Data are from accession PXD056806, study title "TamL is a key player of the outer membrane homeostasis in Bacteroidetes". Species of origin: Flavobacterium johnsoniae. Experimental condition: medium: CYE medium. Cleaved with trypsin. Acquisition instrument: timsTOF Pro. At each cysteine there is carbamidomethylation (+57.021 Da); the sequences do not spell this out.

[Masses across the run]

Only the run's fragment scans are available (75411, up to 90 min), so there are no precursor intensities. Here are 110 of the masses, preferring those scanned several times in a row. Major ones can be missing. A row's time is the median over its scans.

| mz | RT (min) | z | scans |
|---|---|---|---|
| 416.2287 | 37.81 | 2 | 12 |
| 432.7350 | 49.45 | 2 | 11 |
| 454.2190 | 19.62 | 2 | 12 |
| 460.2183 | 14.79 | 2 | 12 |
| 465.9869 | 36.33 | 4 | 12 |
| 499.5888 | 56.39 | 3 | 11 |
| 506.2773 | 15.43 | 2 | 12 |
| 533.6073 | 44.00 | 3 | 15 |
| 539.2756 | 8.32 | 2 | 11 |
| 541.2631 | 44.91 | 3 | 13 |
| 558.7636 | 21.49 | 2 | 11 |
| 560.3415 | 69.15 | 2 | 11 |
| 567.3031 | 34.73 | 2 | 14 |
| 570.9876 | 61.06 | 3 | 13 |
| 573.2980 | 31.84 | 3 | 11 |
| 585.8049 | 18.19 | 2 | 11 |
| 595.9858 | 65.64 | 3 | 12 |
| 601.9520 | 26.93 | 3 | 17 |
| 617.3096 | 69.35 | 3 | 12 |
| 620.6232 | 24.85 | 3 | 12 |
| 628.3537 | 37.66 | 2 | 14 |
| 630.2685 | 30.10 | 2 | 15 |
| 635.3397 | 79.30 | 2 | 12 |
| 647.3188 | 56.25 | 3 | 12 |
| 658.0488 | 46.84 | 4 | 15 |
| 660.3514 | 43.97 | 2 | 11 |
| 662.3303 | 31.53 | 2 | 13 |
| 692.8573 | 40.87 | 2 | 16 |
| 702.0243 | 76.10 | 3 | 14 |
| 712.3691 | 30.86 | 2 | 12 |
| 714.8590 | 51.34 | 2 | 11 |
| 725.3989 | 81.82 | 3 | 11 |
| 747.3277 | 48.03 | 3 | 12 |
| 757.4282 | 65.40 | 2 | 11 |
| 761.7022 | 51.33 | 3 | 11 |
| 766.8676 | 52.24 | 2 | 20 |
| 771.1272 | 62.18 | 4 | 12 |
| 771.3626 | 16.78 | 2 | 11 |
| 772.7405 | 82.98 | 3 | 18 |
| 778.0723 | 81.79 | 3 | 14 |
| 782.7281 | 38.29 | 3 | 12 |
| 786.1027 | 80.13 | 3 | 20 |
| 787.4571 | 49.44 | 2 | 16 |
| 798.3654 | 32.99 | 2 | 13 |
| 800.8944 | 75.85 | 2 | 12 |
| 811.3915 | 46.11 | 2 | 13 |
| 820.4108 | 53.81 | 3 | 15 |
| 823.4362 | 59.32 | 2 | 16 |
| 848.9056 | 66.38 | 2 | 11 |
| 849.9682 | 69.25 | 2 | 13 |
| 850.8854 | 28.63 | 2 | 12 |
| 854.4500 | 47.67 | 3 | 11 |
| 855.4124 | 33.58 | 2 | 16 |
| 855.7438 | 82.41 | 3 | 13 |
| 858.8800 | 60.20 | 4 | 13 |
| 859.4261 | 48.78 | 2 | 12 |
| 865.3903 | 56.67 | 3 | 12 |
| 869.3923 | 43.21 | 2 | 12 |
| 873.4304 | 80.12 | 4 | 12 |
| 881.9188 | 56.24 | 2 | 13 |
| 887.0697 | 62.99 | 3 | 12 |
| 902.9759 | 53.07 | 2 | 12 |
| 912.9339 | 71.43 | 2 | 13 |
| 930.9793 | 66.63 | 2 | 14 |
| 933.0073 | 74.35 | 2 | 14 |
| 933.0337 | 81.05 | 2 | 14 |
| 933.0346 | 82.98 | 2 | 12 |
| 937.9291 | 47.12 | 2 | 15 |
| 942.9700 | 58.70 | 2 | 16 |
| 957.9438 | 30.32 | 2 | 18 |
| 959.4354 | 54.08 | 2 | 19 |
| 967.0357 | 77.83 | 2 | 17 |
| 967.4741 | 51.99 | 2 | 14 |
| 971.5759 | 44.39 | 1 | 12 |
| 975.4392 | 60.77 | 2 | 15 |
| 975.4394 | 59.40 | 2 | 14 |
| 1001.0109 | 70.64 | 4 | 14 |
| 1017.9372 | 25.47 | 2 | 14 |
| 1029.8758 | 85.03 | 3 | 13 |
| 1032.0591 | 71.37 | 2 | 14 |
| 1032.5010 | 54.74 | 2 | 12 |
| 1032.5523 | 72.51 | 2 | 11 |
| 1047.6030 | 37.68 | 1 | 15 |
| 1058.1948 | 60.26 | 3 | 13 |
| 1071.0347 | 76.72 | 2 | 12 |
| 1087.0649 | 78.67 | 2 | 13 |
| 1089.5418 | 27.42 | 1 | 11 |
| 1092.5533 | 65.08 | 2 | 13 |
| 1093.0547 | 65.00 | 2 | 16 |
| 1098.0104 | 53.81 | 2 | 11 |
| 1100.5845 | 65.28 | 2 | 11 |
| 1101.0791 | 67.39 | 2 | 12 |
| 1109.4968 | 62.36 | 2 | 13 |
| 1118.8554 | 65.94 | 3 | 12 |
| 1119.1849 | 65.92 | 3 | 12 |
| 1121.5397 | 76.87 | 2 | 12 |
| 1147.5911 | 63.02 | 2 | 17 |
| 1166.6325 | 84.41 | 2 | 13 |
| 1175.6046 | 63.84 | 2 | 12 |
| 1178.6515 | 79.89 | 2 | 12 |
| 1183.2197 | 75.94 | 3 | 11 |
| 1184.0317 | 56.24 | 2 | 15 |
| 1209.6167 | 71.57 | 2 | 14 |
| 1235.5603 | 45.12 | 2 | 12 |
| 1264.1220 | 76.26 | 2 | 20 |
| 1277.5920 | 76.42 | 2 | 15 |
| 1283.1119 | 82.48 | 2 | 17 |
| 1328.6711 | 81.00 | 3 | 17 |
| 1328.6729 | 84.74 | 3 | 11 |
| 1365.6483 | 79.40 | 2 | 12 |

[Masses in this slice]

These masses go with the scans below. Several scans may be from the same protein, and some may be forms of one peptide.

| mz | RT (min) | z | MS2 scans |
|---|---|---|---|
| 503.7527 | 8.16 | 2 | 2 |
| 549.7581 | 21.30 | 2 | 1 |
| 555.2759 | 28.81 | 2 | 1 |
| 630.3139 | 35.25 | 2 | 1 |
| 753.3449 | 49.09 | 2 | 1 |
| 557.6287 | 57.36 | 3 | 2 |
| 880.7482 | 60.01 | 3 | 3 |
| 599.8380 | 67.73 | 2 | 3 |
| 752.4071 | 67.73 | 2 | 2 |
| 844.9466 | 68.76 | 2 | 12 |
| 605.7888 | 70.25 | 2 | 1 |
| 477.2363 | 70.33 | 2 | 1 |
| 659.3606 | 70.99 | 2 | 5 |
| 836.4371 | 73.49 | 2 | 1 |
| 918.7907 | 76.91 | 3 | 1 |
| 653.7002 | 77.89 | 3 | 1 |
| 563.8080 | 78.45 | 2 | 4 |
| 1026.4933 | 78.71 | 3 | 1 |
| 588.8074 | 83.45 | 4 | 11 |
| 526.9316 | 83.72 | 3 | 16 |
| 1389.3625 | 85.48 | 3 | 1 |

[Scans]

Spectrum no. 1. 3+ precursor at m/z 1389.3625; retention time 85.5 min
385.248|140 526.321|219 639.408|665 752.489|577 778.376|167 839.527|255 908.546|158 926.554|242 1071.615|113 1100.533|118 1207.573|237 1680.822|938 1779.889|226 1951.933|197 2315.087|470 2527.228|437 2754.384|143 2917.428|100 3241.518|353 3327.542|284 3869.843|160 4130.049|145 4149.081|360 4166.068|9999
Fragment matches:
y(7): 778.376
y(15): 1680.822
y(16): 1779.889
y(18): 1951.933
y(20) 2+: 1100.533
y(21): 2315.087
y(22) 2+: 1207.573
y(23): 2527.228
y(25): 2754.384
y(26): 2917.428
y(29): 3327.542
b(5): 526.321
b(6): 639.408
b(7): 752.489
b(8): 839.527
b(9): 926.554
b(9)-H2O: 908.546
b(10)-H2O: 1071.615
p: 4166.068
Plausible peptides:
  IAIIDILSSYCYNILVDTFGDVPYTEALDIDGHPQPK	highly likely
Source protein: RagB/SusD domain protein (Fjoh_0404, A5FMX2)

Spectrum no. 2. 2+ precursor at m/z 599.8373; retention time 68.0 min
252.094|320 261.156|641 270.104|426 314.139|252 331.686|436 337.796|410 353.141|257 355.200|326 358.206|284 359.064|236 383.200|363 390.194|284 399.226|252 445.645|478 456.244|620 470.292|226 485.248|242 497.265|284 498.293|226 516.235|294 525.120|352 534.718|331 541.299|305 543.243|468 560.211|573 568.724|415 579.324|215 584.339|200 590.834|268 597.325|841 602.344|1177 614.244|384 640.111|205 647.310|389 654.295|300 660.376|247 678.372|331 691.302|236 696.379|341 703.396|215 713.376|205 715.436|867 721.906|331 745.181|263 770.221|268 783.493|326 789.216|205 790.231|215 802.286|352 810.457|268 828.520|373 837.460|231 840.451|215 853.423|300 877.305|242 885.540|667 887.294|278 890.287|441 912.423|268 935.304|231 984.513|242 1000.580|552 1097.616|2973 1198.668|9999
Fragment matches:
y(2): 261.156
y(3): 390.194
y(5): 602.344
y(6): 715.436
y(7): 828.520
y(8): 885.540
y(9): 1000.580
y(10): 1097.616
b(3): 314.139
b(6): 597.325
y(5)-H2O: 584.339
b(4)-H2O: 353.141
b(6)-H2O: 579.324
b(7)-H2O: 678.372
p-H2O 2+: 590.834
p: 1198.668
DGLI internal: 399.226
VIEN internal: 456.244
Plausible peptides:
  TPDGLIVIENK	almost certain
Source protein: RagB/SusD domain protein (Fjoh_0404, A5FMX2)

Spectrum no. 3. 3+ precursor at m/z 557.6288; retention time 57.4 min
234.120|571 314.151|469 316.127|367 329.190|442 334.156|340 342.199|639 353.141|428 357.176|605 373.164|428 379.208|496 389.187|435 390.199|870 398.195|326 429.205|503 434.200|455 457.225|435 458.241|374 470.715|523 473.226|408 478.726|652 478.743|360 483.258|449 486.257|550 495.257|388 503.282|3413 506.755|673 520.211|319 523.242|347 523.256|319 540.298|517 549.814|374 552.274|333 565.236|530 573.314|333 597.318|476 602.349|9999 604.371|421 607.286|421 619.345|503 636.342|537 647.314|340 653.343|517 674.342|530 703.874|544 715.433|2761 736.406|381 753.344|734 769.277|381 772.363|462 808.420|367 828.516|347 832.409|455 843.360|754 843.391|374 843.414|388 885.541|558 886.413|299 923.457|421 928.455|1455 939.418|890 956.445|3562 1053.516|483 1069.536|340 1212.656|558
Compared with scan 2, this peptide measures about 472.20 Da heavier. The peaks in common include scan 2's y(3), y(5), y(6), y(7) and y(8). Shifted by that mass: that scan's b(6) to 1069.536 (b(11) here).
Fragment matches:
y(3): 390.199
y(4): 503.282
y(5): 602.349
y(6): 715.433
y(7): 828.516
y(8): 885.541
y(12) 2+: 619.345
b(4): 434.200
b(9): 843.360
b(10): 956.445
b(11): 1069.536
y(4)-NH3: 486.257
b(3)-NH3: 316.127
b(10)-NH3: 939.418
a(10): 928.455
VIE internal: 342.199
IEN internal: 357.176
Plausible peptides:
  ANFTGTPD(-h2o)GLIVIENK	about even
  ANFTGT(-h2o)PDGLIVIENK	less likely
The fragments leave the site open.
Source protein: RagB/SusD domain protein (Fjoh_0404, A5FMX2)

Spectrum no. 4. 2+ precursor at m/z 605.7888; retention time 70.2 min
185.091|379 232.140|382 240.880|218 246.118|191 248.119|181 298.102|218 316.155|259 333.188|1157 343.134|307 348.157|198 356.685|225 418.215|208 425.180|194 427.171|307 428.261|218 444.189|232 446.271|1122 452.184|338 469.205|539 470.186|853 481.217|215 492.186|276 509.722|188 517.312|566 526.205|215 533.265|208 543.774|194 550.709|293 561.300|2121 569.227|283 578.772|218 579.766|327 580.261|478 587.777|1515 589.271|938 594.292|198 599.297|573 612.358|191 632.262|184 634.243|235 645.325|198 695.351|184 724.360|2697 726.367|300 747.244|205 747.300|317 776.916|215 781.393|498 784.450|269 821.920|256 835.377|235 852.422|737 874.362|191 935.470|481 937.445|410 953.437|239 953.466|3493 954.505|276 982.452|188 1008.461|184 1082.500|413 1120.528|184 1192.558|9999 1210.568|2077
Fragment matches:
y(2): 232.140
y(3): 333.188
y(4): 446.271
y(5): 561.300
y(6): 724.360
y(7): 852.422
y(8): 953.466
y(9): 1082.500
y(4)-H2O: 428.261
b(4)-H2O: 469.205
b(4)-NH3: 470.186
b(5)-H2O: 632.262
b(6)-H2O: 747.300
p: 1210.568
Plausible peptides:
  QETQYDLTGR	almost certain
Source protein: RagB/SusD domain protein (Fjoh_0404, A5FMX2)

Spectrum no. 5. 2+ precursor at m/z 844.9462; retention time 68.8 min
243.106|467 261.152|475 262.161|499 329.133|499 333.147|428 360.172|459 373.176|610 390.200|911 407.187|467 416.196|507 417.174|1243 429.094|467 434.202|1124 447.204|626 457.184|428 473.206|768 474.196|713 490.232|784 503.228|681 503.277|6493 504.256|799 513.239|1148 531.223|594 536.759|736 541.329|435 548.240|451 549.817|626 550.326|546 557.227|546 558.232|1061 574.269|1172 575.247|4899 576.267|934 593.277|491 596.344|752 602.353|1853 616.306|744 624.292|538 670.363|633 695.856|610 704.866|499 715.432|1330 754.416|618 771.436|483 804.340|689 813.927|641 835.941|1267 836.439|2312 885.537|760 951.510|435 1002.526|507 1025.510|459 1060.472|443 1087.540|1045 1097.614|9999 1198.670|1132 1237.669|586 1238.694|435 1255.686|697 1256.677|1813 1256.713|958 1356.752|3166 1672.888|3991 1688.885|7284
Compared with scan 2, this peptide measures about 490.22 Da heavier. Recurring here: that scan's y(2), y(3), y(5), y(6), y(8) and y(10). Shifted by that mass: scan 2's b(3) to 804.340 (b(8) here), b(6) to 1087.540 (b(11) here).
Fragment matches:
y(2): 261.152
y(3): 390.200
y(4): 503.277
y(5): 602.353
y(6): 715.432
y(8): 885.537
y(10): 1097.614
y(11): 1198.670
y(12): 1255.686
y(13): 1356.752
b(4): 434.202
b(8): 804.340
b(11): 1087.540
y(3)-NH3: 373.176
y(12)-H2O: 1237.669
y(13)-NH3 2+: 670.363
b(4)-H2O: 416.196
b(4)-NH3: 417.174
b(5)-H2O: 473.206
b(5)-NH3: 474.196
b(6)-H2O: 574.269
b(6)-NH3: 575.247
p-H2O 2+: 835.941
p-NH3 2+: 836.439
p: 1688.885
Plausible peptides:
  ANFTGTPDGLIVIENK	almost certain
Source protein: RagB/SusD domain protein (Fjoh_0404, A5FMX2)

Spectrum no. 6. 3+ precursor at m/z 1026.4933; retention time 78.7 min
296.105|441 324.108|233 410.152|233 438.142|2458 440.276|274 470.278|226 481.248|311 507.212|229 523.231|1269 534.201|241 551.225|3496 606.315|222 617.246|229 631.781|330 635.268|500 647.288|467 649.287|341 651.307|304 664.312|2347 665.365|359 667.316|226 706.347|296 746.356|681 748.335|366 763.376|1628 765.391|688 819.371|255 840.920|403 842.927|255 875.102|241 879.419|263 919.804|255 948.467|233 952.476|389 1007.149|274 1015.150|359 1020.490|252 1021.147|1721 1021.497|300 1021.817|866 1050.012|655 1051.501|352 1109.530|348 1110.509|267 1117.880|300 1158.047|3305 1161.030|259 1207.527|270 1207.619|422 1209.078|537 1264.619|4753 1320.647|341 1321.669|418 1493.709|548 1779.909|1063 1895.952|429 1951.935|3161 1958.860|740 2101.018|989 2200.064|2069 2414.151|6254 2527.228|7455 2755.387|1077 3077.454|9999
Relative to scan 1, the neutral mass is about 1088.61 Da lighter. The peaks in common include scan 1's y(16), y(18) and y(23).
Fragment matches:
y(15) 2+: 840.920
y(16): 1779.909
y(18): 1951.935
y(19) 2+: 1050.012
y(20): 2200.064
y(21) 2+: 1158.047
y(22): 2414.151
y(23): 2527.228
y(24) 2+: 1320.647
b(2): 324.108
b(3): 438.142
b(4): 551.225
b(5): 664.312
b(6): 763.376
b(17): 1958.860
b(4)-NH3: 534.201
b(5)-NH3: 647.288
b(6)-NH3: 746.356
a(2): 296.105
a(3): 410.152
a(4): 523.231
p-H2O 3+: 1020.490
p: 3077.454
Plausible peptides:
  CYNILVDTFGDVPYTEALDIDGHPQPK	highly likely
Source protein: RagB/SusD domain protein (Fjoh_0404, A5FMX2)

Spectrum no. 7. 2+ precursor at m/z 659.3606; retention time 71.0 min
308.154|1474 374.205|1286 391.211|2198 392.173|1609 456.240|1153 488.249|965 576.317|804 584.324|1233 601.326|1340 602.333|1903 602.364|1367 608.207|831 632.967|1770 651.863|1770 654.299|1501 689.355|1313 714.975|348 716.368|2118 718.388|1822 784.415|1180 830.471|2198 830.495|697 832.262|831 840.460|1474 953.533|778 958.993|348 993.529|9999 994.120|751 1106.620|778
Fragment matches:
y(6): 602.364
y(8): 830.471
y(9): 993.529
y(10): 1106.620
y(11) 2+: 602.333
b(4): 488.249
b(5): 601.326
b(6): 716.368
PLY internal: 374.205
Plausible peptides:
  NPLYLDLVASGR	highly likely
  NPLYIDLVASGR	less likely
The sequence fits with Ile and with Leu.
Source protein: RagB/SusD domain protein (Fjoh_0404, A5FMX2)

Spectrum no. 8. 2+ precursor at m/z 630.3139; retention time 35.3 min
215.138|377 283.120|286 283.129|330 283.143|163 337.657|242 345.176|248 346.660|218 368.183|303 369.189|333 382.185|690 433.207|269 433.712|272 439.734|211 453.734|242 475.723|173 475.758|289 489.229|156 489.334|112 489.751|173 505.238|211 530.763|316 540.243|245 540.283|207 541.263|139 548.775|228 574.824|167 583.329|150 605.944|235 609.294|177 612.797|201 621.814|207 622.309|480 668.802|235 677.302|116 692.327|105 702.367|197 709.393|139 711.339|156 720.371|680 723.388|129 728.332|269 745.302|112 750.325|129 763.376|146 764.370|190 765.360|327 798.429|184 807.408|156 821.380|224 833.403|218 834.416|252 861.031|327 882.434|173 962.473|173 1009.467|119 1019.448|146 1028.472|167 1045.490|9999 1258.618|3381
Fragment matches:
y(2): 283.129
y(4): 540.243
y(5): 677.302
y(6): 833.403
y(8): 1045.490
b(2): 215.138
b(6): 720.371
b(7) 2+: 453.734
y(8)-NH3: 1028.472
b(6)-H2O: 702.367
b(9)-H2O 2+: 530.763
PDR internal: 369.189
PDRHW internal: 692.327
Plausible peptides:
  TIPDRHWATY	almost certain
Source protein: RagB/SusD domain protein (Fjoh_0404, A5FMX2)

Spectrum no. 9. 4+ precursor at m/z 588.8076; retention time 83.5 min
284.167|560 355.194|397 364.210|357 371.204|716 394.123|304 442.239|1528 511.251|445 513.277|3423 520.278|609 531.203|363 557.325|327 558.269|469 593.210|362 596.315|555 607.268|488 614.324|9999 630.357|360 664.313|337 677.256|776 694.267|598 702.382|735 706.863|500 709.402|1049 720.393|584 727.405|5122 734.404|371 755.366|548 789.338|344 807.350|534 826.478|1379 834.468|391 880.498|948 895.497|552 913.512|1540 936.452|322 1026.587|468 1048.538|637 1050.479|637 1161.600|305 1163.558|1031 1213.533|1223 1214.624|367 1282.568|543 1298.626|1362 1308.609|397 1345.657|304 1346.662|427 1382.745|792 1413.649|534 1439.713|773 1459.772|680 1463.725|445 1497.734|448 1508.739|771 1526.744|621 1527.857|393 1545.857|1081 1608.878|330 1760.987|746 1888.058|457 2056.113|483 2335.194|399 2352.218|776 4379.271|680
Fragment matches:
y(2): 284.167
y(3): 371.204
y(4): 442.239
y(5): 513.277
y(6): 614.324
y(7): 727.405
y(7) 2+: 364.210
y(8): 826.478
y(9): 913.512
y(10): 1026.587
y(14): 1545.857
y(16) 2+: 880.498
y(17): 1888.058
b(3): 394.123
b(5): 593.210
b(6): 694.267
b(7): 807.350
b(10): 1213.533
b(10) 2+: 607.268
b(12): 1439.713
b(13): 1526.744
y(6)-H2O: 596.315
y(7)-H2O: 709.402
y(9)-H2O: 895.497
y(14)-H2O: 1527.857
y(19)-H2O: 2056.113
b(7)-H2O: 789.338
b(11)-H2O: 1308.609
b(13)-H2O: 1508.739
b(13)-NH3 2+: 755.366
IYKD internal: 520.278
Plausible peptides:
  YDDAQTIYKDLLSVLTAASHK	almost certain
Source protein: RagB/SusD domain protein (Fjoh_0404, A5FMX2)

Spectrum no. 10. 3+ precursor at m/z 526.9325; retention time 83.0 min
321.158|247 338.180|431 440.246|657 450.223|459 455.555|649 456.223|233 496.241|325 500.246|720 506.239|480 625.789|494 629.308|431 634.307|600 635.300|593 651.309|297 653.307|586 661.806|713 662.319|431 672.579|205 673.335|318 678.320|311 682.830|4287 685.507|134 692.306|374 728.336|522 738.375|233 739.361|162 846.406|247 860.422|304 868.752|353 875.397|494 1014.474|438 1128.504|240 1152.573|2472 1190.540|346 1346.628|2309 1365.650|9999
Fragment matches:
y(2): 338.180
y(5): 673.335
y(8): 1152.573
y(9) 2+: 634.307
y(10) 2+: 682.830
y(10) 3+: 455.555
y(11) 2+: 739.361
y(2)-NH3: 321.158
y(9)-NH3 2+: 625.789
y(10)-H2O: 1346.628
Plausible peptides:
  TIPDRHWATYYR	almost certain
Source protein: RagB/SusD domain protein (Fjoh_0404, A5FMX2)

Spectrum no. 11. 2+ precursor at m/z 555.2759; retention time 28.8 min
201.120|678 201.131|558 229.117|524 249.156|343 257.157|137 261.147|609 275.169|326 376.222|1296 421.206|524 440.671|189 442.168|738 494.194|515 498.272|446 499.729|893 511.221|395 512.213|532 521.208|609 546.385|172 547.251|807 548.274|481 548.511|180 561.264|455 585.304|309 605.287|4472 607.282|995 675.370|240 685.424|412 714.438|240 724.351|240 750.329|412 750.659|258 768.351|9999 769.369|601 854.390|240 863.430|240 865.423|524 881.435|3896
Fragment matches:
y(2): 275.169
y(3): 376.222
y(5): 548.274
y(6): 605.287
y(7): 768.351
y(8): 881.435
b(2): 229.117
y(7)-H2O: 750.329
y(8)-H2O: 863.430
a(2): 201.120
Plausible peptides:
  DLIYGGDTQK	almost certain
Source protein: RagB/SusD domain protein (Fjoh_0404, A5FMX2)

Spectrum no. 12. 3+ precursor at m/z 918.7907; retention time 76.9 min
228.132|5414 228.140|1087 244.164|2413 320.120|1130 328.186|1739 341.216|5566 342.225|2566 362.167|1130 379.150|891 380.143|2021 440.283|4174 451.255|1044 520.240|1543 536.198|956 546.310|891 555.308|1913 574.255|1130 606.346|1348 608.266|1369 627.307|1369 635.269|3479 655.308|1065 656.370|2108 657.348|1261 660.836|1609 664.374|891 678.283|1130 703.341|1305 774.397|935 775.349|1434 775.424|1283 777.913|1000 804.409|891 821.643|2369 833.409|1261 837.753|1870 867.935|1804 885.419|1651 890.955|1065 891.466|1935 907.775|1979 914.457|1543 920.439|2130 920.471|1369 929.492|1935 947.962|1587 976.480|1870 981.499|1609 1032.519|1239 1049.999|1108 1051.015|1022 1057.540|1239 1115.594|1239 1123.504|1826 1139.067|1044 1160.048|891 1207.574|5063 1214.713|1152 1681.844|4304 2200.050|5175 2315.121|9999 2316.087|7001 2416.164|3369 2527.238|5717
Relative to scan 6, this peptide measures about 323.11 Da lighter. Shared peaks include that scan's y(19) 2+, y(20) and y(23).
Fragment matches:
y(2): 244.164
y(5): 606.346
y(8): 891.466
y(17) 2+: 947.962
y(18) 2+: 976.480
y(19) 2+: 1049.999
y(20): 2200.050
y(21): 2315.121
y(22) 2+: 1207.574
y(23): 2527.238
b(2): 228.132
b(3): 341.216
b(4): 440.283
b(5): 555.308
b(6): 656.370
b(10)-NH3: 1057.540
FGD internal: 320.120
LVD internal: 328.186
PYT internal: 362.167
Plausible peptides:
  NILVDTFGDVPYTEALDIDGHPQPK	highly likely
Source protein: RagB/SusD domain protein (Fjoh_0404, A5FMX2)

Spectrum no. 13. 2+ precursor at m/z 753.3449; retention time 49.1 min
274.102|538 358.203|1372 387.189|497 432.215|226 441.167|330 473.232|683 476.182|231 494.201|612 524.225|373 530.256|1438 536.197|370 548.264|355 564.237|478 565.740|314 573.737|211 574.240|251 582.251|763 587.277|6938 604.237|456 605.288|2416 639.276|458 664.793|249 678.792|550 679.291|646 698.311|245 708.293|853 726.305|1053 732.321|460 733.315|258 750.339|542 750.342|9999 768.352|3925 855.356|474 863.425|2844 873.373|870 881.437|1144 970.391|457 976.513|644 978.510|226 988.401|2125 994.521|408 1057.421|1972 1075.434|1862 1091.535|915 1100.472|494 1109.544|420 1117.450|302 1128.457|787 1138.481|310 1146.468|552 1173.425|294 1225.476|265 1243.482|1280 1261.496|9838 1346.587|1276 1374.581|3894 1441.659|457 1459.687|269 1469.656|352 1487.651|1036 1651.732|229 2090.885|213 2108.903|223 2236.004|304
Fragment matches:
b(5): 582.251
b(6): 639.276
b(7): 726.305
b(8): 873.373
b(9): 988.401
b(10): 1075.434
b(11): 1146.468
b(11) 2+: 573.737
b(12): 1261.496
b(13): 1374.581
b(5)-H2O: 564.237
b(7)-H2O: 708.293
b(8)-H2O: 855.356
b(9)-H2O: 970.391
b(10)-H2O: 1057.421
b(11)-H2O: 1128.457
b(12)-H2O: 1243.482
b(13)-H2O 2+: 678.792
a(7): 698.311
a(13): 1346.587
SEG internal: 274.102
SADL internal: 387.189
b(11) 2+ isotope: 574.240
b(13)-H2O 2+ isotope: 679.291
Plausible peptides:
  LDHSEGSFDSADLI	almost certain
Source protein: RagB/SusD domain protein (Fjoh_0404, A5FMX2)

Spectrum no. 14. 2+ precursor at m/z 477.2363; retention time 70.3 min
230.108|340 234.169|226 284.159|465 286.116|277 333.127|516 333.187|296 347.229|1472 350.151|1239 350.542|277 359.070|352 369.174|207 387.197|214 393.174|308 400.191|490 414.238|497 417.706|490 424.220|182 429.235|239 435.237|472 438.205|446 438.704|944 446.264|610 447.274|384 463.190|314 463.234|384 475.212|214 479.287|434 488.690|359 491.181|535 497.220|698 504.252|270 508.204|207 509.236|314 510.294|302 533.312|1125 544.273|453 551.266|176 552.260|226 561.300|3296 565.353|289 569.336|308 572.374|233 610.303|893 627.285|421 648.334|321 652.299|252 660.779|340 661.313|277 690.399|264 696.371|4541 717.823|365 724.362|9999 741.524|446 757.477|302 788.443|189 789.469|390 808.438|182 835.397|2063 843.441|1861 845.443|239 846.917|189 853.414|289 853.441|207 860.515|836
Relative to scan 4, this peptide measures about 257.11 Da lighter. Recurring here: scan 4's y(3), y(5) and y(6).
Fragment matches:
y(3): 333.187
y(5): 561.300
y(6): 724.362
b(3): 393.174
b(4): 508.204
y(5)-NH3: 544.273
y(7)-NH3: 835.397
y(7)-H2O 2+: 417.706
b(4)-NH3: 491.181
Plausible peptides:
  TQYDLTGR	highly likely
Source protein: RagB/SusD domain protein (Fjoh_0404, A5FMX2)

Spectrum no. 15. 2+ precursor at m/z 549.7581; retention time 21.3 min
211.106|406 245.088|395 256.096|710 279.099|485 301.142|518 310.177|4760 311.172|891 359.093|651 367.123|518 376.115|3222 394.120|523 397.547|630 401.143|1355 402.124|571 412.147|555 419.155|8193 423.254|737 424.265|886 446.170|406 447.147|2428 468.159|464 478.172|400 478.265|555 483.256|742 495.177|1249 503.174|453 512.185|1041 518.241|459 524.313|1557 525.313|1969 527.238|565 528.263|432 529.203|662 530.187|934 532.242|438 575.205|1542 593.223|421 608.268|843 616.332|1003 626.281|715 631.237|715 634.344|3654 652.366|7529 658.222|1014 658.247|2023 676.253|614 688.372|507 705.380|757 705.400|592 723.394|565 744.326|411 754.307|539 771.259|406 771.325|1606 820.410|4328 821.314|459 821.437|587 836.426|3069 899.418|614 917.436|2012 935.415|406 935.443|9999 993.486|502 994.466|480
Fragment matches:
y(2): 310.177
y(3): 423.254
y(4): 524.313
y(5): 652.366
y(6): 723.394
y(7): 820.410
y(8): 935.443
b(2): 279.099
b(3): 376.115
b(4): 447.147
b(5): 575.205
b(6): 676.253
y(5)-H2O: 634.344
y(6)-H2O: 705.400
y(8)-H2O: 917.436
b(6)-H2O: 658.247
b(7)-H2O: 771.325
a(4): 419.155
DD(-h2o)AQ internal: 412.147
Plausible peptides:
  YDD(-h2o)AQTIYK	highly likely
Source protein: RagB/SusD domain protein (Fjoh_0404, A5FMX2)

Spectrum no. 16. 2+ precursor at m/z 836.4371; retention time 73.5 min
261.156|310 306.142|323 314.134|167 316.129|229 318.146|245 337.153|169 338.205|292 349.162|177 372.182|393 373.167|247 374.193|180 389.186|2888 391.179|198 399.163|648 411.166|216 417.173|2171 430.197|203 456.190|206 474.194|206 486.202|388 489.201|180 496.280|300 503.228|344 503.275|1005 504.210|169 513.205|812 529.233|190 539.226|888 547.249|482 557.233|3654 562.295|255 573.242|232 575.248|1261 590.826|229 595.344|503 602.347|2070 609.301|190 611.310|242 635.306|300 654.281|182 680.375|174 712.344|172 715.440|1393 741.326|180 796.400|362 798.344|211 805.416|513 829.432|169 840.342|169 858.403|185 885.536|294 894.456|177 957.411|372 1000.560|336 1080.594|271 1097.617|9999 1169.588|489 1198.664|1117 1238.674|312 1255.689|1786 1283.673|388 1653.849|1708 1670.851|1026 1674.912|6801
Against scan 5, this peptide measures about 17.02 Da lighter. The peaks in common include that scan's y(2), y(4), y(5), y(6), y(8), y(10), y(11) and y(12). Moved by the same mass: that scan's b(4) to 417.173.
Fragment matches:
y(2): 261.156
y(4): 503.275
y(5): 602.347
y(6): 715.440
y(8): 885.536
y(9): 1000.560
y(10): 1097.617
y(11): 1198.664
y(12): 1255.689
b(3): 316.129
b(4): 417.173
b(5): 474.194
b(6): 575.248
b(12): 1169.588
y(3)-H2O: 372.182
y(3)-NH3: 373.167
y(10)-NH3: 1080.594
y(11)-H2O 2+: 590.826
y(12)-NH3: 1238.674
b(4)-H2O: 399.163
b(5)-H2O: 456.190
b(6)-H2O: 557.233
b(7)-H2O: 654.281
a(6): 547.249
FTG internal: 306.142
TPD internal: 314.134
PDGLIV internal: 595.344
Plausible peptides:
  AN(-nh3)FTGTPDGLIVIENK	more likely than not
Source protein: RagB/SusD domain protein (Fjoh_0404, A5FMX2), if the peptide is right

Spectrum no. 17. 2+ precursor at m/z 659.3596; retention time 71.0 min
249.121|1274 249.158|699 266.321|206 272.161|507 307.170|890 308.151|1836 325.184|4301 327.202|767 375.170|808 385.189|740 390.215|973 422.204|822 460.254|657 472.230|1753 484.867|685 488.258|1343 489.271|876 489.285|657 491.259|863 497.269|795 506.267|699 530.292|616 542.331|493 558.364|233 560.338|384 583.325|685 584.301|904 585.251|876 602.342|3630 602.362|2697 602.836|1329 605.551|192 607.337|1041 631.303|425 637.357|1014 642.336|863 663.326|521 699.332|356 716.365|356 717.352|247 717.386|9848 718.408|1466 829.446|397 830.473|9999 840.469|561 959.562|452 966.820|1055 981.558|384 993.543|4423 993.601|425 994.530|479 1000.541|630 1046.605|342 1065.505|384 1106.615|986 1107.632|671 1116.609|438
Same precursor as scan 7 and at about the same time. Shared peaks include that scan's b(4), b(6), y(6), y(8), y(9), y(10) and y(11) 2+.
Fragment matches:
y(4): 390.215
y(5): 489.285
y(6): 602.362
y(7): 717.386
y(8): 830.473
y(9): 993.543
y(9) 2+: 497.269
y(10): 1106.615
y(11) 2+: 602.342
b(3): 325.184
b(4): 488.258
b(6): 716.365
b(7): 829.446
b(3)-H2O: 307.170
b(5)-H2O: 583.325
b(5)-NH3: 584.301
b(6)-NH3: 699.332
b(9)-H2O: 981.558
a(4): 460.254
Plausible peptides:
  NPLYLDLVASGR	highly likely
  NPLYIDLVASGR	less likely
The sequence fits with Ile and with Leu.
Source protein: RagB/SusD domain protein (Fjoh_0404, A5FMX2)

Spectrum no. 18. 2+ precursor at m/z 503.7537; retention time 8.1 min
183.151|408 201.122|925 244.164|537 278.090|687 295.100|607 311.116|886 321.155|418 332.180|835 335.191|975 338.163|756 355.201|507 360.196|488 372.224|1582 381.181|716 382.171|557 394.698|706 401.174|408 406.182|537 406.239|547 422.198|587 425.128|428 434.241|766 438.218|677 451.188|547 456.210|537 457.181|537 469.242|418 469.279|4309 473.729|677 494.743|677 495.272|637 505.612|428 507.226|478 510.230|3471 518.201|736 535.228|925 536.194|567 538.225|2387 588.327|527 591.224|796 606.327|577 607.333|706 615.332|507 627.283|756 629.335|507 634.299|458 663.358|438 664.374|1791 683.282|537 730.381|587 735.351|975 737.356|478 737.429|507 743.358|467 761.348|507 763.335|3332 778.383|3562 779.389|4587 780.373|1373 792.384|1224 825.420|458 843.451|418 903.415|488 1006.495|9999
Fragment matches:
y(2): 244.164
y(3): 372.224
y(4): 469.279
y(5): 606.327
y(6): 663.358
y(6) 2+: 332.180
y(7): 778.383
b(4): 401.174
b(5): 538.225
b(7): 763.335
b(7) 2+: 382.171
y(3)-NH3: 355.201
y(7)-NH3: 761.348
y(7)-NH3 2+: 381.181
a(2): 201.122
a(5): 510.230
p-H2O 2+: 494.743
p: 1006.495
Plausible peptides:
  DIDGHPQPK	almost certain
Source protein: RagB/SusD domain protein (Fjoh_0404, A5FMX2)

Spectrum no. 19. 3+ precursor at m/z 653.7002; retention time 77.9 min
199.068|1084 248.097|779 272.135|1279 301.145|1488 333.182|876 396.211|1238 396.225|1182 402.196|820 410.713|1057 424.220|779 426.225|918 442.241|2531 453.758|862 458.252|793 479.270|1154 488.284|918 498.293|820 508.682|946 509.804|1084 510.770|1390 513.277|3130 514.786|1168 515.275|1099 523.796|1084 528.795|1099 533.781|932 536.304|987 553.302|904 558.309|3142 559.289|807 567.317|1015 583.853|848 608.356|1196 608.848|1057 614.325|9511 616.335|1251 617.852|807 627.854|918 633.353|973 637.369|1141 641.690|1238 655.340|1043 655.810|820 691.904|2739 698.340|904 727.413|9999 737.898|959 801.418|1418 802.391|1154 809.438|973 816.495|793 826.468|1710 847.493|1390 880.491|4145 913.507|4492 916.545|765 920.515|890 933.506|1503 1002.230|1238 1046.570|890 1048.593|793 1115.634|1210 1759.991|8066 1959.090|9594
Against scan 9, the neutral mass is about 393.12 Da lighter. The peaks in common include that scan's y(4), y(5), y(6), y(7), y(8), y(9) and y(16) 2+. Moved by the same mass, divided by the ion's charge: that scan's b(10) 2+ to 410.713 (b(7) 2+ here), b(12) to 1046.570 (b(9) here).
Fragment matches:
y(4): 442.241
y(5): 513.277
y(6): 614.325
y(7): 727.413
y(8): 826.468
y(9): 913.507
y(12) 2+: 627.854
y(13) 2+: 691.904
y(16): 1759.991
y(16) 2+: 880.491
b(7) 2+: 410.713
b(8): 933.506
b(9): 1046.570
b(9) 2+: 523.796
b(10) 2+: 567.317
y(8)-NH3: 809.438
b(4)-H2O: 396.225
b(5)-H2O: 559.289
b(7)-NH3 2+: 402.196
b(8)-H2O 2+: 458.252
b(9)-H2O 2+: 514.786
b(9)-NH3 2+: 515.275
b(10)-H2O 2+: 558.309
p: 1959.090
Plausible peptides:
  AQTIYKDLLSVLTAASHK	almost certain
Source protein: RagB/SusD domain protein (Fjoh_0404, A5FMX2)

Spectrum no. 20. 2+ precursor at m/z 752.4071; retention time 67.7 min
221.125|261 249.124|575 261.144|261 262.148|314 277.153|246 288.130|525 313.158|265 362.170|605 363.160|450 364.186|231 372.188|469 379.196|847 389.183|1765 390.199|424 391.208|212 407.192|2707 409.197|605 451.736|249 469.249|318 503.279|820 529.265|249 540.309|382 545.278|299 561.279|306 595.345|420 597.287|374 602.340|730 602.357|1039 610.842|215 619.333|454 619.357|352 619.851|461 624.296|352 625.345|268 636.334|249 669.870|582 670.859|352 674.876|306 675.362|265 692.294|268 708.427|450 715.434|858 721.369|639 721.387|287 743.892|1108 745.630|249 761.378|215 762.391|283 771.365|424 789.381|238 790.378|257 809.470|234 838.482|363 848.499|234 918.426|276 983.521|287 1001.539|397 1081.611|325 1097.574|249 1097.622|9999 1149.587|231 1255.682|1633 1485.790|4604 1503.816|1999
Compared with scan 5, this peptide measures about 185.08 Da lighter. Recurring here: that scan's y(3), y(4), y(5), y(6), y(10) and y(12). Moved by the same mass: that scan's b(4) to 249.124 (b(2) here).
Fragment matches:
y(3): 390.199
y(4): 503.279
y(5): 602.357
y(6): 715.434
y(10): 1097.622
y(12): 1255.682
b(2): 249.124
b(4): 407.192
b(8): 789.381
b(10): 1001.539
y(3)-H2O: 372.188
y(10)-H2O 2+: 540.309
y(12)-H2O 2+: 619.333
y(13)-H2O 2+: 669.870
b(3)-H2O: 288.130
b(4)-H2O: 389.183
b(8)-H2O: 771.365
b(10)-H2O: 983.521
a(2): 221.125
a(4): 379.196
p-NH3 2+: 743.892
p: 1503.816
PDGLIV internal: 595.345
Plausible peptides:
  FTGTPDGLIVIENK	highly likely
Source protein: RagB/SusD domain protein (Fjoh_0404, A5FMX2)

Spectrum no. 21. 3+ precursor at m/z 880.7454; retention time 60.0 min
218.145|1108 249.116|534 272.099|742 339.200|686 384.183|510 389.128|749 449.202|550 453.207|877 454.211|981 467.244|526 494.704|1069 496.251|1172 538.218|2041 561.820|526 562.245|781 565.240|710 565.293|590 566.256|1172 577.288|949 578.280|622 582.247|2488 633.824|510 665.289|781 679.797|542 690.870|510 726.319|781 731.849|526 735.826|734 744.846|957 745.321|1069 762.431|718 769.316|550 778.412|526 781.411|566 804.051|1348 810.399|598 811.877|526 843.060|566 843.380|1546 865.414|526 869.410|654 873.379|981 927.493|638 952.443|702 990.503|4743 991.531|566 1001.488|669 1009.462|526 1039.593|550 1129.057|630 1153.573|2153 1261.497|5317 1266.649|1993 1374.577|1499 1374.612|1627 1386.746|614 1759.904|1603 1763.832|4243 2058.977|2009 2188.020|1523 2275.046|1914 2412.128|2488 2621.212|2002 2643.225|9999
Compared with scan 13, the neutral mass is about 1134.54 Da heavier. The peaks in common include scan 13's b(5), b(7), b(8), b(12) and b(13).
Fragment matches:
y(8) 2+: 467.244
y(9): 990.503
y(10): 1153.573
y(10) 2+: 577.288
y(11): 1266.649
y(11) 2+: 633.824
y(18) 2+: 1001.488
y(19): 2058.977
y(20): 2188.020
y(21): 2275.046
y(22): 2412.128
b(4): 453.207
b(5): 582.247
b(7): 726.319
b(8): 873.379
b(9) 2+: 494.704
b(10) 2+: 538.218
b(12): 1261.497
b(13): 1374.577
DSAD internal: 389.128
Plausible peptides:
  LDHSEGSFDSADLIYGGDTQKWAK	almost certain
Source protein: RagB/SusD domain protein (Fjoh_0404, A5FMX2)

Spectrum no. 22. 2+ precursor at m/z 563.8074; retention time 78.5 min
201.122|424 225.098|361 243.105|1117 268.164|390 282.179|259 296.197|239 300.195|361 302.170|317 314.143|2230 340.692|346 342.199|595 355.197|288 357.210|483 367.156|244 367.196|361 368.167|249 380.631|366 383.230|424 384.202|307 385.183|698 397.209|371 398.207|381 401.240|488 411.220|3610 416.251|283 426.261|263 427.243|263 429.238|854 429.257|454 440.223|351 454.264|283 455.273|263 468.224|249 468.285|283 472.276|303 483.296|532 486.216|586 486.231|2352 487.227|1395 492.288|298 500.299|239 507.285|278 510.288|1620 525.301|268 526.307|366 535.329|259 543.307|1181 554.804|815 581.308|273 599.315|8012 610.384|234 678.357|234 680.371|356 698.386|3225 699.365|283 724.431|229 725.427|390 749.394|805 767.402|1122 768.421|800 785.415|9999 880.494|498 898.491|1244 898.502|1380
Fragment matches:
y(2): 243.105
y(3): 314.143
y(4): 385.183
y(5): 486.231
y(6): 599.315
y(7): 698.386
y(8): 785.415
y(9): 898.502
b(3): 342.199
b(4): 429.238
y(2)-H2O: 225.098
y(5)-H2O: 468.224
y(6)-H2O: 581.308
y(7)-H2O: 680.371
y(7)-H2O 2+: 340.692
y(8)-H2O: 767.402
y(8)-H2O 2+: 384.202
y(9)-H2O: 880.494
b(4)-H2O: 411.220
b(5)-H2O: 510.288
b(7)-H2O: 724.431
a(2): 201.122
a(4): 401.240
p-H2O 2+: 554.804
LSV-H2O internal: 282.179
LSV internal: 300.195
Plausible peptides:
  DLLSVLTAASH	almost certain
Source protein: RagB/SusD domain protein (Fjoh_0404, A5FMX2)

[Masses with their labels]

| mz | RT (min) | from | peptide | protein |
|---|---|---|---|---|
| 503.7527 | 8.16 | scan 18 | DIDGHPQPK | RagB/SusD domain protein (A5FMX2) |
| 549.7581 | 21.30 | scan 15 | YDD(-h2o)AQTIYK | RagB/SusD domain protein (A5FMX2) |
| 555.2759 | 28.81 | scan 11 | DLIYGGDTQK | RagB/SusD domain protein (A5FMX2) |
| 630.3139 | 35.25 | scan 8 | TIPDRHWATY | RagB/SusD domain protein (A5FMX2) |
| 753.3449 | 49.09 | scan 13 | LDHSEGSFDSADLI | RagB/SusD domain protein (A5FMX2) |
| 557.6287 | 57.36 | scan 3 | ANFTGTPD(-h2o)GLIVIENK (site uncertain) | RagB/SusD domain protein (A5FMX2) |
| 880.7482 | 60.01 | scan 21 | LDHSEGSFDSADLIYGGDTQKWAK | RagB/SusD domain protein (A5FMX2) |
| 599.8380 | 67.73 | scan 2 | TPDGLIVIENK | RagB/SusD domain protein (A5FMX2) |
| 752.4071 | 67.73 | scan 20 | FTGTPDGLIVIENK | RagB/SusD domain protein (A5FMX2) |
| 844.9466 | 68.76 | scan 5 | ANFTGTPDGLIVIENK | RagB/SusD domain protein (A5FMX2) |
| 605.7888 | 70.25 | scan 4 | QETQYDLTGR | RagB/SusD domain protein (A5FMX2) |
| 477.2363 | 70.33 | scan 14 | TQYDLTGR | RagB/SusD domain protein (A5FMX2) |
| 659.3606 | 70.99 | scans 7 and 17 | NPLYLDLVASGR | RagB/SusD domain protein (A5FMX2) |
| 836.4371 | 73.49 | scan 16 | AN(-nh3)FTGTPDGLIVIENK (uncertain) | RagB/SusD domain protein (A5FMX2), if the peptide is right |
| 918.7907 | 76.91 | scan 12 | NILVDTFGDVPYTEALDIDGHPQPK | RagB/SusD domain protein (A5FMX2) |
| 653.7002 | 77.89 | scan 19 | AQTIYKDLLSVLTAASHK | RagB/SusD domain protein (A5FMX2) |
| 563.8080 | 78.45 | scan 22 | DLLSVLTAASH | RagB/SusD domain protein (A5FMX2) |
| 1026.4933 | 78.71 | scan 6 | CYNILVDTFGDVPYTEALDIDGHPQPK | RagB/SusD domain protein (A5FMX2) |
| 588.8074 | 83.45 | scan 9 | YDDAQTIYKDLLSVLTAASHK | RagB/SusD domain protein (A5FMX2) |
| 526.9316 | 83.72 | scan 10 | TIPDRHWATYYR | RagB/SusD domain protein (A5FMX2) |
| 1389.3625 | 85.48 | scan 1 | IAIIDILSSYCYNILVDTFGDVPYTEALDIDGHPQPK | RagB/SusD domain protein (A5FMX2) |

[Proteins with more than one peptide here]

- Scans 1, 2, 3, 4, 5, 6, 7, 8, 9, 10, 11, 12, 13, 14, 15, 17, 18, 19, 20, 21 and 22: 19 peptides of RagB/SusD domain protein (Fjoh_0404, A5FMX2). These scans cover residues 76-97, 115-212 and 265-276 of its 488 residues. Scan 16 may belong here too.